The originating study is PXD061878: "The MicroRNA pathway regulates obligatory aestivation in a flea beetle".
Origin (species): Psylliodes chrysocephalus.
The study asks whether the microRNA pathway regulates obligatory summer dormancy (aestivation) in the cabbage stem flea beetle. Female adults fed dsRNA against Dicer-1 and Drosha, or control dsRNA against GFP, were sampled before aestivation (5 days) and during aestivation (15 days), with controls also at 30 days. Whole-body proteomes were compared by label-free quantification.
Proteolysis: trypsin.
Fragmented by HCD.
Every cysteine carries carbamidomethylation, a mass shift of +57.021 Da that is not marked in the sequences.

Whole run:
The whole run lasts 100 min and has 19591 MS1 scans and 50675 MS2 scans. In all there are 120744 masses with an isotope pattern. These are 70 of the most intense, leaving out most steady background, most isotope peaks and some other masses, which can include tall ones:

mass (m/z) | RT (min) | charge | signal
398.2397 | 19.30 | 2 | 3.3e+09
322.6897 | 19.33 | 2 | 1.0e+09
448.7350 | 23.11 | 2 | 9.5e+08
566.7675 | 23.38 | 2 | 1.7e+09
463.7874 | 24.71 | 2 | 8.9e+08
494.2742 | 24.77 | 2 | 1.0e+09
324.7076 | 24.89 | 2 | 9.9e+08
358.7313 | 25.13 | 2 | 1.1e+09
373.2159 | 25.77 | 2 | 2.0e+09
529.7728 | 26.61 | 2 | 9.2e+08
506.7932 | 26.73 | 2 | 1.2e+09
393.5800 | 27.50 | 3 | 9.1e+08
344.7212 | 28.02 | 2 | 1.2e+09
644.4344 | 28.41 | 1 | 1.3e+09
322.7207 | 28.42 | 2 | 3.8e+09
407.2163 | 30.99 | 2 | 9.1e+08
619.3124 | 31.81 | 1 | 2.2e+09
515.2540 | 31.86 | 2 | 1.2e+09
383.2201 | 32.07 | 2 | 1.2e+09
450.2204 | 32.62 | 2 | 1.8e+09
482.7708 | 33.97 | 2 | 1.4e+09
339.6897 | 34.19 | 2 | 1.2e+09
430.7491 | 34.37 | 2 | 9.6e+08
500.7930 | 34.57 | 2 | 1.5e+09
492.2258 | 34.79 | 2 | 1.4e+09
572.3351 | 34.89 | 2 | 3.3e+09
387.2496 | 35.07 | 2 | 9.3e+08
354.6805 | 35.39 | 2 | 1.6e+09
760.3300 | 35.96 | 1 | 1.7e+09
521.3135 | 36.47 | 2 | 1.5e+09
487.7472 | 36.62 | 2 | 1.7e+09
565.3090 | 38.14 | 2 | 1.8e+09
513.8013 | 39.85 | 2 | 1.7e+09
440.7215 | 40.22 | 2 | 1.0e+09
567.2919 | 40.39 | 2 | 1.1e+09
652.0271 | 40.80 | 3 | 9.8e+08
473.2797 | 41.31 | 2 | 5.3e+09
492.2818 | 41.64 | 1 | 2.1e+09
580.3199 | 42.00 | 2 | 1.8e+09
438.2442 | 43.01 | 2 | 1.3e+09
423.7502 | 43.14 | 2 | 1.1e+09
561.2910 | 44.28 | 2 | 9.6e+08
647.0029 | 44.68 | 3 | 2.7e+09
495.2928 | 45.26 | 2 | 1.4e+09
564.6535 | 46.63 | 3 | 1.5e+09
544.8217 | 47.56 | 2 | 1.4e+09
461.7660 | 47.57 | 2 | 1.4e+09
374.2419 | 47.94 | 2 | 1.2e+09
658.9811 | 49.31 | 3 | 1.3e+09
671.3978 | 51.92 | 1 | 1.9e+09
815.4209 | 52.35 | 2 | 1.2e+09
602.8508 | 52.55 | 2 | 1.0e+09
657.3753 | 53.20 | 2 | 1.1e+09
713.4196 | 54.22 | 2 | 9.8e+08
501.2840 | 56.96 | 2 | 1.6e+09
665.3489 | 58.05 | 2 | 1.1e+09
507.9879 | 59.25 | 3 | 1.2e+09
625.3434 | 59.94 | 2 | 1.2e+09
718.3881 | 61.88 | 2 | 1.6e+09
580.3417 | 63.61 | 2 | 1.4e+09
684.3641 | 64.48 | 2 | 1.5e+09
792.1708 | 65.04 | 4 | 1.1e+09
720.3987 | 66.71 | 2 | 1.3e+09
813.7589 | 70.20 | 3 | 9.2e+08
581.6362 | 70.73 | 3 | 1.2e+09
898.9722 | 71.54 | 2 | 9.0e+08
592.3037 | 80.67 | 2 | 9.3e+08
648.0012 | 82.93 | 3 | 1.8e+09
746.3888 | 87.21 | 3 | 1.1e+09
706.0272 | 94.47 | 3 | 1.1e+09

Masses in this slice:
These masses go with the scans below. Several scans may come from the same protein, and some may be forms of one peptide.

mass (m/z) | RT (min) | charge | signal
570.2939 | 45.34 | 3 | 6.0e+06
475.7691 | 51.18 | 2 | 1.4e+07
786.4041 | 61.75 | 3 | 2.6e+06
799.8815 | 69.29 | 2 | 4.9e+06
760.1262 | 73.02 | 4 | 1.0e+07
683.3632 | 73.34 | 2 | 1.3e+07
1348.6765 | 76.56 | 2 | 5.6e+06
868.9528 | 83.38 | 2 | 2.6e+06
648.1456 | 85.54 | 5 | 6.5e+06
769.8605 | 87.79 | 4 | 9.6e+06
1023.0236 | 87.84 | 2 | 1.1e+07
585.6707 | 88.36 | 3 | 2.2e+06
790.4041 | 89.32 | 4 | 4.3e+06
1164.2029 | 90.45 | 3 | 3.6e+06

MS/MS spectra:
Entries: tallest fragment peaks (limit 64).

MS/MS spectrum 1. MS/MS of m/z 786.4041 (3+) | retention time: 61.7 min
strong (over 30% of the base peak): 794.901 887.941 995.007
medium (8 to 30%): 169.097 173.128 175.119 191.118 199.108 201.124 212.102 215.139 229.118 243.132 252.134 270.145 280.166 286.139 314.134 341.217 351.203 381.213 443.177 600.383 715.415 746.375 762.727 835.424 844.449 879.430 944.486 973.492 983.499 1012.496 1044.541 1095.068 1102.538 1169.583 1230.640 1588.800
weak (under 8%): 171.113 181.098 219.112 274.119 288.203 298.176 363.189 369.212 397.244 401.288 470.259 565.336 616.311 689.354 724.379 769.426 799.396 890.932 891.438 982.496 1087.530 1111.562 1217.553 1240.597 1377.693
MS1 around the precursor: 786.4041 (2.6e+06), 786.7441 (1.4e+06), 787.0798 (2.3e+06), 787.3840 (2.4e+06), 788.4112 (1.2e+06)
Peak labels: 794.901 is y13^2 | 887.941 is y14^2 | 995.007 is y16^2 | 1102.538 is y9 | 1588.800 is y13 | 1095.068 is y18^2 | 270.145 is b3 | 1044.541 is y17^2 | 169.097 is b2 | 600.383 is y5 | 973.492 is y8 | 1230.640 is y10 | 252.134 is b3-H2O | 944.486 is y15^2 | 879.430 is b15^2 | 762.727 is y19^3 | 175.119 is y1 | 215.139 is internal-TL | 173.128 is internal-TV-CO | 201.124 is internal-TV | 351.203 is b4-H2O | 844.449 is y7 | 199.108 is internal-PT | 715.415 is y6 | 212.102 is internal-PN | 280.166 is internal-PTV-H2O | 341.217 is a4 | 746.375 is y12^2 | 369.212 is b4 | 769.426 is b7 | 288.203 is y2 | 181.098 is internal-PT-H2O | 689.354 is y11^2 | 565.336 is b6-H2O | 470.259 is b5 | 298.176 is internal-PTV | 401.288 is y3 | 1377.693 is y11 | 616.311 is internal-PNFKE | 171.113 is internal-PT-CO
Proposed peptide: APTVTLWPNFKEEEDAQILR, very likely
From: Annexin (PSYICH_LOCUS1596, A0A9P0CGE6)

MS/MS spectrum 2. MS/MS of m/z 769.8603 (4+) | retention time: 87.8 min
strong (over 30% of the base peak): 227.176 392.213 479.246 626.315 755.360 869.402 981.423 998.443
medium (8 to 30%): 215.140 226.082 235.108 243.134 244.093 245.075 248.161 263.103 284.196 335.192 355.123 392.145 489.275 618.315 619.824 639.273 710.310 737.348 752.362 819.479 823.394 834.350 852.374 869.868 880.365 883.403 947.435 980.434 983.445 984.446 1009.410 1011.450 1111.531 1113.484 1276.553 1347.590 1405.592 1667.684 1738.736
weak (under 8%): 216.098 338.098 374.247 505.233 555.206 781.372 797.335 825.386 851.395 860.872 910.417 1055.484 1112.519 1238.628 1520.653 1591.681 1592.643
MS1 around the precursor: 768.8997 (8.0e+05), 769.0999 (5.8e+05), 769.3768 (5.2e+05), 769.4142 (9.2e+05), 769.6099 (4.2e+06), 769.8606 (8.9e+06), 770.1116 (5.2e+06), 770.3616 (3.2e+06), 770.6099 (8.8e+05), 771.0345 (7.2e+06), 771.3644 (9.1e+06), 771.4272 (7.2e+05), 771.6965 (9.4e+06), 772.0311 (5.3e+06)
Peak labels: 626.315 is y6 | 869.402 is y8 | 998.443 is y9 | 479.246 is y5 | 227.176 is b2 | 981.423 is y9-NH3 | 755.360 is y7 | 392.213 is y4 | 947.435 is b16^2 | 980.434 is y9-H2O | 392.145 is internal-FDE | 244.093 is internal-EN | 263.103 is internal-FD | 226.082 is internal-EN-H2O | 852.374 is y8-NH3 | 245.075 is internal-DE | 243.134 is internal-IE | 335.192 is y3 | 248.161 is y2 | 618.315 is b5 | 737.348 is y7-H2O | 1111.531 is y10 | 235.108 is internal-FS | 489.275 is b4 | 215.140 is internal-IE-CO | 781.372 is b6 | 505.233 is internal-IFDE | 216.098 is internal-EN-CO | 910.417 is b7 | 555.206 is internal-FDEY | 825.386 is b14^2 | 374.247 is b3 | 851.395 is y8-H2O
Proposed peptide: LIFDEYETMIGHSIEDAIENEFSGSTK via the M+1 peak, near certain
From: Annexin (PSYICH_LOCUS1596, A0A9P0CGE6)

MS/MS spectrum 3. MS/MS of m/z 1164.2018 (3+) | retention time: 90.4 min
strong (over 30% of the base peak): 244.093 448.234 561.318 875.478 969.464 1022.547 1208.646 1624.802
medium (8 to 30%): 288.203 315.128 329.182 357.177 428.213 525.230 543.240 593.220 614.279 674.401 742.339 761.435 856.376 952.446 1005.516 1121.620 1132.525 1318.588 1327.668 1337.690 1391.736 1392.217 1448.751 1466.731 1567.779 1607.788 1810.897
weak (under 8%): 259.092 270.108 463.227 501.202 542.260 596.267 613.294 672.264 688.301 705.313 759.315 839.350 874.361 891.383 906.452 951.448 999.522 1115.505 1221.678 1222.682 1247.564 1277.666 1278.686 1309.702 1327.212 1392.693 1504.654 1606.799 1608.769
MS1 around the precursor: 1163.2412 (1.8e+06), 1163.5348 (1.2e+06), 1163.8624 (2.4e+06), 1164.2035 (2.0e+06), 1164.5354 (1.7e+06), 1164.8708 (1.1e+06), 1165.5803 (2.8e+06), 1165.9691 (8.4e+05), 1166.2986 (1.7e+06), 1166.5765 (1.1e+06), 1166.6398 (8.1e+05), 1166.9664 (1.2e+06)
Peak labels: 1022.547 is y8 | 448.234 is y3 | 561.318 is y4 | 875.478 is y7 | 1208.646 is y10 | 244.093 is b3 | 969.464 is b10 | 1624.802 is y14 | 761.435 is y6 | 1337.690 is y11 | 1121.620 is y9 | 357.177 is b4 | 288.203 is y2 | 1466.731 is y12 | 674.401 is y5 | 856.376 is b9 | 1132.525 is b11 | 614.279 is b7 | 742.339 is b8 | 428.213 is b5 | 952.446 is b10-NH3 | 543.240 is b6 | 1318.588 is b13 | 1005.516 is y8-NH3 | 525.230 is b6-H2O | 1567.779 is y13 | 1607.788 is y14-NH3 | 329.182 is a4 | 315.128 is internal-DAQ | 1247.564 is b12 | 596.267 is b7-H2O | 1606.799 is y14-H2O | 839.350 is b9-NH3 | 1115.505 is b11-NH3 | 951.448 is b10-H2O | 1504.654 is b15 | 259.092 is internal-EE
Proposed peptide: DGAIADAQNLYDAGESSWGTEESVFNSILCIR via the M+2 peak, near certain
From: Annexin (PSYICH_LOCUS1596, A0A9P0CGE6)

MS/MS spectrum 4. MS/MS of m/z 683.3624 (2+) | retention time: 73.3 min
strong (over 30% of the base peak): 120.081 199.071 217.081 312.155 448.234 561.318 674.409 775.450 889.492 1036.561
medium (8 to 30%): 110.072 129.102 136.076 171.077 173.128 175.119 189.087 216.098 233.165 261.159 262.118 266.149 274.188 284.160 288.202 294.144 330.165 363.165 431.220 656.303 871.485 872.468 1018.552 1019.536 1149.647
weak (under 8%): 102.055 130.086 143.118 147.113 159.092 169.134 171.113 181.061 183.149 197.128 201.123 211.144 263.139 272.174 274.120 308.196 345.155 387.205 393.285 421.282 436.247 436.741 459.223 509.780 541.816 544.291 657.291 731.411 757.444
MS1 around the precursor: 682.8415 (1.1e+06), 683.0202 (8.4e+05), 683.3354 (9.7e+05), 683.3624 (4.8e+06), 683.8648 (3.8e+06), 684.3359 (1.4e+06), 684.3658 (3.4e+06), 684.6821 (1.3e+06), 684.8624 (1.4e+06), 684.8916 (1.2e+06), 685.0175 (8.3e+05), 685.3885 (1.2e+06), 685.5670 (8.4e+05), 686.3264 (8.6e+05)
Peak labels: 889.492 is y7 | 1036.561 is y8 | 561.318 is y4 | 120.081 is imm(F) | 775.450 is y6 | 312.155 is b3-H2O | 199.071 is b2-H2O | 448.234 is y3 | 217.081 is b2 | 175.119 is y1 | 872.468 is y7-NH3 | 330.165 is b3 | 1019.536 is y8-NH3 | 233.165 is internal-IF-CO | 262.118 is internal-FN | 871.485 is y7-H2O | 189.087 is a2 | 288.202 is y2 | 261.159 is internal-IF | 173.128 is internal-SI-CO | 1149.647 is y9 | 363.165 is internal-FNT | 1018.552 is y8-H2O | 216.098 is internal-NT | 201.123 is internal-SI | 345.155 is internal-FNT-H2O | 459.223 is b4-H2O | 102.055 is a1 | 509.780 is y8-H2O^2 | 436.741 is y7-NH3^2 | 436.247 is y7-H2O^2 | 757.444 is y6-H2O | 544.291 is y4-NH3 | 274.120 is internal-LC | 387.205 is internal-ILC
Proposed peptide: ESIFNTILCIR, near certain
From: Annexin (PSYICH_LOCUS1596, A0A9P0CGE6)

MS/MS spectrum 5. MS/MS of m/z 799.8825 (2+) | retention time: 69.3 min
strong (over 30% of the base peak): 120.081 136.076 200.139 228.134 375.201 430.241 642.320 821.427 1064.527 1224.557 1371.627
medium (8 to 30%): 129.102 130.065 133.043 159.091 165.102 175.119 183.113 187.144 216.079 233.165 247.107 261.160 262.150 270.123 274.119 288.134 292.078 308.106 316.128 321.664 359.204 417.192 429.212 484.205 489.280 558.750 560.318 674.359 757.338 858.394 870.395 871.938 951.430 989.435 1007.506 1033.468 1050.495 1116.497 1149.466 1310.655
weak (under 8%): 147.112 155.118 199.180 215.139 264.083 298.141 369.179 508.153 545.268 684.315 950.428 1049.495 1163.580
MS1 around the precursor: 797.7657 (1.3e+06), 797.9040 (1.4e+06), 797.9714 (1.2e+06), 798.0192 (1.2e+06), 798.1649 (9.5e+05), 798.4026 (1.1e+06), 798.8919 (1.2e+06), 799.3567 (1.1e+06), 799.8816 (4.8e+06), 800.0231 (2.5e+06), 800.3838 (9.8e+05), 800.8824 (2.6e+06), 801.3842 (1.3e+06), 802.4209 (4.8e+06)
Peak labels: 200.139 is a2 | 1224.557 is y10 | 1064.527 is y9 | 120.081 is imm(F) | 821.427 is y7 | 228.134 is b2 | 375.201 is b3 | 1371.627 is y11 | 159.091 is imm(W) | 674.359 is y6 | 1007.506 is y8 | 133.043 is imm(C(cam)) | 175.119 is y1 | 308.106 is internal-FC | 262.150 is y2 | 560.318 is y5 | 489.280 is y4 | 233.165 is internal-LF-CO | 261.160 is internal-LF
Proposed peptide: NLFCGWFNANLSR, near certain
From: Phosphoglycerate mutase (PSYICH_LOCUS14035, A0A9P0D8Z8)

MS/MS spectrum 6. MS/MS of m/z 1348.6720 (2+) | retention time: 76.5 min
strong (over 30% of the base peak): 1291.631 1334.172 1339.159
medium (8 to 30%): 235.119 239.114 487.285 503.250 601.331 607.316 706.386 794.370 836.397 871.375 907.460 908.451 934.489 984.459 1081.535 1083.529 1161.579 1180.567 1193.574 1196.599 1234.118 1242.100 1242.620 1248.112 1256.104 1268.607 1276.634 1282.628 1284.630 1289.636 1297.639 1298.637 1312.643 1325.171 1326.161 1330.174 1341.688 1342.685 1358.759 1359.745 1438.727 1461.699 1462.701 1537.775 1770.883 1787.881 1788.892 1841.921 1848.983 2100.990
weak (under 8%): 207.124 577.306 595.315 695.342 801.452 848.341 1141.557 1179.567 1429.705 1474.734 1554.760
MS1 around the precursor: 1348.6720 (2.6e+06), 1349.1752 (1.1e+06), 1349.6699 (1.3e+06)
Peak labels: 871.375 is y7 | 984.459 is y8 | 1848.983 is y16 | 1083.529 is y9 | 1438.727 is y12 | 1196.599 is y10 | 1081.535 is y19-H2O^2 | 848.341 is b9
Proposed peptide: AISGMGTDDPTLVEILVIHDDDEIK, very likely
From: Annexin (PSYICH_LOCUS1596, A0A9P0CGE6)

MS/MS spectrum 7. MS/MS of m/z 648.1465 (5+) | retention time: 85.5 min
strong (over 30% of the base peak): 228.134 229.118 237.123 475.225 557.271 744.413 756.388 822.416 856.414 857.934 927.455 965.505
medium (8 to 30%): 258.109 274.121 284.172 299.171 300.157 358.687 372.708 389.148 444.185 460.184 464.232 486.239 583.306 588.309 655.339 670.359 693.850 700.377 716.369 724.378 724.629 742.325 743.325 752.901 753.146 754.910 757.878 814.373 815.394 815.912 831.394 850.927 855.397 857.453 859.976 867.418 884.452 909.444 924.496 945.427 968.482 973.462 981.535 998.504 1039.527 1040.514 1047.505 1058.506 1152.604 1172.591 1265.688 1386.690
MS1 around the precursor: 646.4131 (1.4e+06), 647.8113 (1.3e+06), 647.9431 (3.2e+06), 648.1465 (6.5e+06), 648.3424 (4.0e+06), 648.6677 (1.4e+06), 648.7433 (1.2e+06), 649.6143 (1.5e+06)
Peak labels: 229.118 is b2 | 756.388 is y6 | 965.505 is y25^3 | 228.134 is internal-LGG | 884.452 is y7 | 655.339 is y5 | 867.418 is y7-NH3 | 284.172 is y2 | 1047.505 is y8 | 693.850 is y11^2 | 1386.690 is y11
Proposed peptide: IDLGGDFEHVILALLKDPLEYQTEELHK via the M+1 peak, very likely
From: Annexin (PSYICH_LOCUS1596, A0A9P0CGE6)

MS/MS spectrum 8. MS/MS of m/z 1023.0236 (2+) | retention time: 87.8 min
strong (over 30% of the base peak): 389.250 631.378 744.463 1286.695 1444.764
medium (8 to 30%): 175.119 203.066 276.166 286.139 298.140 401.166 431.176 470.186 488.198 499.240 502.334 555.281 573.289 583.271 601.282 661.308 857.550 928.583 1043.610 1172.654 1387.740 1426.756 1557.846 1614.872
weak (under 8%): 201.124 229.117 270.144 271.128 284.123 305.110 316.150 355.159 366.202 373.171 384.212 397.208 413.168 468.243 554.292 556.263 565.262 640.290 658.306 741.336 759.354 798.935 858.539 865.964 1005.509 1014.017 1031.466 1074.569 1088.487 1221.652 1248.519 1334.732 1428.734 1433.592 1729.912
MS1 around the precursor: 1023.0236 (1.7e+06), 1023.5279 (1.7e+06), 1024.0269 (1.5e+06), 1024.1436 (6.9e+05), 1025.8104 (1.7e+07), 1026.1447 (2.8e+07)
Peak labels: -
Proposed peptide: unknown

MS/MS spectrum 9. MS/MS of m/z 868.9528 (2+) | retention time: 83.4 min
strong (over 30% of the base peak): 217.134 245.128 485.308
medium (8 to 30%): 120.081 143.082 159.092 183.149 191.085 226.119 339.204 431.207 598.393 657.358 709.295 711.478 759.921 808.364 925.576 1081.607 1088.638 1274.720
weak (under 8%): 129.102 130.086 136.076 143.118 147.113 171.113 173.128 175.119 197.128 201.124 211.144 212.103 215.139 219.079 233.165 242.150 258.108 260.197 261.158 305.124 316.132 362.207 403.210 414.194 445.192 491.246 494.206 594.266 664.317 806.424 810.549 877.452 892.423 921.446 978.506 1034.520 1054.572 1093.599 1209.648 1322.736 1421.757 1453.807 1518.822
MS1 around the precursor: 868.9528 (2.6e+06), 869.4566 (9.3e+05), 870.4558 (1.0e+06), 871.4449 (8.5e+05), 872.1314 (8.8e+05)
Peak labels: 485.308 is y4 | 245.128 is internal-PF | 217.134 is internal-PF-CO | 1088.638 is y9 | 925.576 is y8 | 1274.720 is y10 | 431.207 is internal-PFW | 120.081 is imm(F) | 598.393 is y5 | 711.478 is y6 | 709.295 is internal-PFWYD | 759.921 is y12^2 | 226.119 is internal-PQ | 339.204 is internal-IPQ | 191.085 is a2 | 159.092 is imm(W) | 183.149 is internal-IP-CO | 808.364 is internal-PFWYDV | 129.102 is y1-H2O | 260.197 is y2 | 147.113 is y1 | 219.079 is b2 | 810.549 is y7 | 136.076 is imm(Y) | 211.144 is internal-IP | 242.150 is internal-QL | 1518.822 is y12 | 316.132 is b3 | 445.192 is b4-H2O | 130.086 is y1-NH3
Proposed peptide: SMPFWYDVIIPQLK, very likely
From: Phosphoglycerate mutase (PSYICH_LOCUS14035, A0A9P0D8Z8)

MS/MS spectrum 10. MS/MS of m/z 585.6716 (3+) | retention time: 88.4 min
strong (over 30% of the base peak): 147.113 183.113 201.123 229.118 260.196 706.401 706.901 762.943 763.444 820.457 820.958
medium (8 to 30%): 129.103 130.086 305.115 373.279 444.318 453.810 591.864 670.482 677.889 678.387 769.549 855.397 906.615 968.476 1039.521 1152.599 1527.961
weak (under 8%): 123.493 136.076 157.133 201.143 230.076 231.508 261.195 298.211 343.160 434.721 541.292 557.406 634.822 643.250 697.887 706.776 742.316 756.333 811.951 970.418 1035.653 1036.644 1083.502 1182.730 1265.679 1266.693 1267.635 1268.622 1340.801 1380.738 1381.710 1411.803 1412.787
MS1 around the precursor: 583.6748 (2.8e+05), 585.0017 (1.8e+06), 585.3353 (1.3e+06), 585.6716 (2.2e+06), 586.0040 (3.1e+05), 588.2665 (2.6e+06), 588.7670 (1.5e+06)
Peak labels: 201.123 is a2 | 229.118 is b2 | 706.901 is y13^2 isotope | 763.444 is y14^2 isotope | 706.401 is y13^2 | 820.958 is y15^2 isotope | 762.943 is y14^2 | 147.113 is y1 | 260.196 is y2 | 820.457 is y15^2 | 130.086 is y1-NH3 | 129.103 is y1-H2O | 906.615 is y8 | 373.279 is y3 | 670.482 is y6 | 678.387 is y12^2 isotope | 444.318 is y4 | 677.889 is y12^2 | 453.810 is y8^2 | 769.549 is y7 | 591.864 is y10^2 | 557.406 is y5 | 343.160 is internal-DLGG | 811.951 is y15-NH3^2 | 298.211 is internal-ILA | 1035.653 is y9 | 1411.803 is y13 | 1083.502 is b10 | 230.076 is internal-GGD | 697.887 is y13-NH3^2 | 1182.730 is y10
Proposed peptide: IDLGGDFEHVILALLK via the M+2 peak, near certain
From: Annexin (PSYICH_LOCUS1596, A0A9P0CGE6)

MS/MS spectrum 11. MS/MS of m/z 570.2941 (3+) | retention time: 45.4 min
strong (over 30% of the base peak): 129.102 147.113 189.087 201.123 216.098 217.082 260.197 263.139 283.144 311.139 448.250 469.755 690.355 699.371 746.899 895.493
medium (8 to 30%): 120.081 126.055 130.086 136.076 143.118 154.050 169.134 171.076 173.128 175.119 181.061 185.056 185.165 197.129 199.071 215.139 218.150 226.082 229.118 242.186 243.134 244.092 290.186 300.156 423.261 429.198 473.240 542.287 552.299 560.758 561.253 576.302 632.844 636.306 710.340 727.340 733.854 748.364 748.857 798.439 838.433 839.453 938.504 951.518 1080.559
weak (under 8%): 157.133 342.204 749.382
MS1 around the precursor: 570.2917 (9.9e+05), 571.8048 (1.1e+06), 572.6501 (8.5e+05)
Peak labels: 189.087 is a2 | 217.082 is b2 | 147.113 is y1 | 129.102 is y1-H2O | 746.899 is y13^2 | 690.355 is y12^2 | 201.123 is y2-NH3 | 218.150 is y2 | 136.076 is imm(Y) | 130.086 is y1-NH3 | 199.071 is b2-H2O | 632.844 is y11^2 | 576.302 is y10^2 | 838.433 is y7 | 951.518 is y8 | 710.340 is y6 | 429.198 is internal-DLAE | 300.156 is internal-DLA | 1080.559 is y9 | 342.204 is internal-IDL
Proposed peptide: SEIDLAEIKEAYEAK, near certain
From: Annexin (PSYICH_LOCUS1596, A0A9P0CGE6)

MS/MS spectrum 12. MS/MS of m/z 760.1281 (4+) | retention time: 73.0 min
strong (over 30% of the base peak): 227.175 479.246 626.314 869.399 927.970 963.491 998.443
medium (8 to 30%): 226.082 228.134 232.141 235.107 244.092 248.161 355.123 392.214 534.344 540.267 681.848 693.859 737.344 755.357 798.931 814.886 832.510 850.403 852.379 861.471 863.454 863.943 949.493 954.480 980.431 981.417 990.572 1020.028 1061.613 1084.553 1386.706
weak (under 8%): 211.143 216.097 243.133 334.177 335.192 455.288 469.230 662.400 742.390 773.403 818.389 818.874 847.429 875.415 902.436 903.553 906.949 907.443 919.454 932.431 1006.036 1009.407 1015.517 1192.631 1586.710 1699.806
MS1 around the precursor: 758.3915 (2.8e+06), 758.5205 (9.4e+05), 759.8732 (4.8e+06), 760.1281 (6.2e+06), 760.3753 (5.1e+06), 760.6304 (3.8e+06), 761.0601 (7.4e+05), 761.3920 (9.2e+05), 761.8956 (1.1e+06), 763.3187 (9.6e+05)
Peak labels: 963.491 is b17^2 | 626.314 is y6 | 927.970 is b16^2 | 869.399 is y8 | 479.246 is y5 | 998.443 is y9 | 227.175 is b2 | 981.417 is y9-NH3 | 755.357 is y7 | 1020.028 is b18^2 | 863.454 is b15^2 | 392.214 is y4 | 1386.706 is b12 | 980.431 is y9-H2O | 226.082 is internal-EN-H2O | 244.092 is internal-EN | 852.379 is y8-NH3 | 540.267 is internal-PIEEA | 954.480 is b17-H2O^2 | 1084.553 is b19^2 | 235.107 is internal-FS | 737.344 is y7-H2O | 798.931 is b14^2 | 693.859 is b12^2 | 248.161 is y2 | 861.471 is b7 | 243.133 is internal-IE | 335.192 is y3 | 455.288 is b4 | 469.230 is internal-PIEE | 1192.631 is b10 | 919.454 is b16-NH3^2 | 216.097 is internal-EN-CO | 742.390 is b13^2 | 211.143 is internal-PI
Proposed peptide: LIIDKYDSMIGHPIEEAIENEFSGSTK via the M+1 peak, near certain
From: Annexin (PSYICH_LOCUS1596, A0A9P0CGE6)

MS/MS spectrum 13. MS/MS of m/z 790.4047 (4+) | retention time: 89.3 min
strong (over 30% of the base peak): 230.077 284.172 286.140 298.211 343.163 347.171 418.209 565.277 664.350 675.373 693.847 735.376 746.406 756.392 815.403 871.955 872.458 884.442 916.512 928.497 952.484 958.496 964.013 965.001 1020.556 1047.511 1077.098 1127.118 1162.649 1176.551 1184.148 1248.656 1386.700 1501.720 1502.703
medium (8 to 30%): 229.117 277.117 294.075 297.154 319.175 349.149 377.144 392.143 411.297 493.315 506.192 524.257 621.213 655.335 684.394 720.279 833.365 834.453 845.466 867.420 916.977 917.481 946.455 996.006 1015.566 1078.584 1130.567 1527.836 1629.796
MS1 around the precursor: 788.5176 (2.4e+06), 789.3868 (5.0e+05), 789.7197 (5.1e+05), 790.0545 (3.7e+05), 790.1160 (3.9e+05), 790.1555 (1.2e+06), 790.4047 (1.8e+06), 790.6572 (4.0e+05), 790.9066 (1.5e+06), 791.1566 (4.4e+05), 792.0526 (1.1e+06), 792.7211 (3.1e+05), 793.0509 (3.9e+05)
Peak labels: 1020.556 is y17^2 | 1077.098 is y18^2 | 756.392 is y6 | 964.013 is y16^2 | 230.077 is internal-GGD | 1386.700 is y11 | 1047.511 is y8 | 928.497 is y15^2 | 286.140 is b3 | 815.403 is y13^2 | 872.458 is y14^2 isotope | 343.163 is b4 | 1501.720 is y12 | 284.172 is y2 | 871.955 is y14^2 | 1184.148 is y20^2 | 693.847 is y11^2 | 1176.551 is y9 | 884.442 is y7 | 298.211 is internal-ILA | 1248.656 is y21^2 | 392.143 is internal-DFE | 655.335 is y5 | 377.144 is internal-GGDF | 229.117 is internal-DL | 277.117 is internal-FE | 524.257 is y8^2 | 411.297 is internal-ILAL | 319.175 is y5-H2O^2 | 1629.796 is y13 | 867.420 is y7-NH3
Proposed peptide: GDLGGDFEDVILALLKDPLEYQTEELHK via the M+1 peak, near certain
From: Annexin (PSYICH_LOCUS1596, A0A9P0CGE6)

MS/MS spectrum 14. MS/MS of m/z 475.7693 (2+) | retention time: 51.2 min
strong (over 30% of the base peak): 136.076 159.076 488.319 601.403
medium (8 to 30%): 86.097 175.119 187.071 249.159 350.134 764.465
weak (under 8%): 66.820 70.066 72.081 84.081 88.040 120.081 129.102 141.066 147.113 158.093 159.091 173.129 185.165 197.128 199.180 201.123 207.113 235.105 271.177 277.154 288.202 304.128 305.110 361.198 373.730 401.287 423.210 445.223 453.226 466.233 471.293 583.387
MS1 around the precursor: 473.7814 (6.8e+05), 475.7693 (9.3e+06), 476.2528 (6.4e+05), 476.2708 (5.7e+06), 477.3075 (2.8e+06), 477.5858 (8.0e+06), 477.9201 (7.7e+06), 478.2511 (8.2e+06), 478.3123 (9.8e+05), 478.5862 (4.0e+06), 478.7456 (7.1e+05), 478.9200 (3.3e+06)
Peak labels: 136.076 is imm(Y) | 488.319 is y4 | 601.403 is y5 | 159.076 is a2 | 187.071 is b2 | 86.097 is imm(L/I) | 764.465 is y6 | 249.159 is internal-YL-CO | 175.119 is y1 | 350.134 is b3 | 401.287 is y3 | 288.202 is y2 | 277.154 is internal-YL | 201.123 is internal-LS | 173.129 is internal-LS-CO | 271.177 is y2-NH3 | 207.113 is internal-AY-CO | 88.040 is a1 | 373.730 is y6-H2O^2 | 583.387 is y5-H2O | 471.293 is y4-NH3 | 235.105 is internal-AY | 158.093 is y1-NH3
Proposed peptide: DAYLSLIR, near certain
From: Annexin (PSYICH_LOCUS1596, A0A9P0CGE6)

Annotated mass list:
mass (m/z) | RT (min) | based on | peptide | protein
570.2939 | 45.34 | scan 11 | SEIDLAEIKEAYEAK | Annexin (A0A9P0CGE6)
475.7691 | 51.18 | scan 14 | DAYLSLIR | Annexin (A0A9P0CGE6)
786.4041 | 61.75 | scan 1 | APTVTLWPNFKEEEDAQILR | Annexin (A0A9P0CGE6)
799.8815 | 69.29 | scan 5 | NLFCGWFNANLSR | Phosphoglycerate mutase (A0A9P0D8Z8)
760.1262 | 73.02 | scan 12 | LIIDKYDSMIGHPIEEAIENEFSGSTK via the M+1 peak | Annexin (A0A9P0CGE6)
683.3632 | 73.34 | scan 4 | ESIFNTILCIR | Annexin (A0A9P0CGE6)
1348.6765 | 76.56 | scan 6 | AISGMGTDDPTLVEILVIHDDDEIK | Annexin (A0A9P0CGE6)
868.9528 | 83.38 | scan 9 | SMPFWYDVIIPQLK | Phosphoglycerate mutase (A0A9P0D8Z8)
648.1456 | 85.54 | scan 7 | IDLGGDFEHVILALLKDPLEYQTEELHK via the M+1 peak | Annexin (A0A9P0CGE6)
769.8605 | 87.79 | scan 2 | LIFDEYETMIGHSIEDAIENEFSGSTK via the M+1 peak | Annexin (A0A9P0CGE6)
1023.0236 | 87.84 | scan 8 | no label | -
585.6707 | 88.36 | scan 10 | IDLGGDFEHVILALLK via the M+2 peak | Annexin (A0A9P0CGE6)
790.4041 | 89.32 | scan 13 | GDLGGDFEDVILALLKDPLEYQTEELHK via the M+1 peak | Annexin (A0A9P0CGE6)
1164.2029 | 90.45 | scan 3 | DGAIADAQNLYDAGESSWGTEESVFNSILCIR via the M+2 peak | Annexin (A0A9P0CGE6)

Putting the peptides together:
- Scans 1, 2, 3, 4, 6, 7, 10, 11, 12, 13 and 14: 11 peptides of Annexin (PSYICH_LOCUS1596, A0A9P0CGE6). These scans cover residues 2-21, 67-94, 187-197, 204-238, 273-287, 362-414, 461-492 and 499-525 of its 608 residues.
- Scans 5 and 9: 2 peptides of Phosphoglycerate mutase (PSYICH_LOCUS14035, A0A9P0D8Z8). These scans cover residues 36-48 and 180-193 of its 270 residues.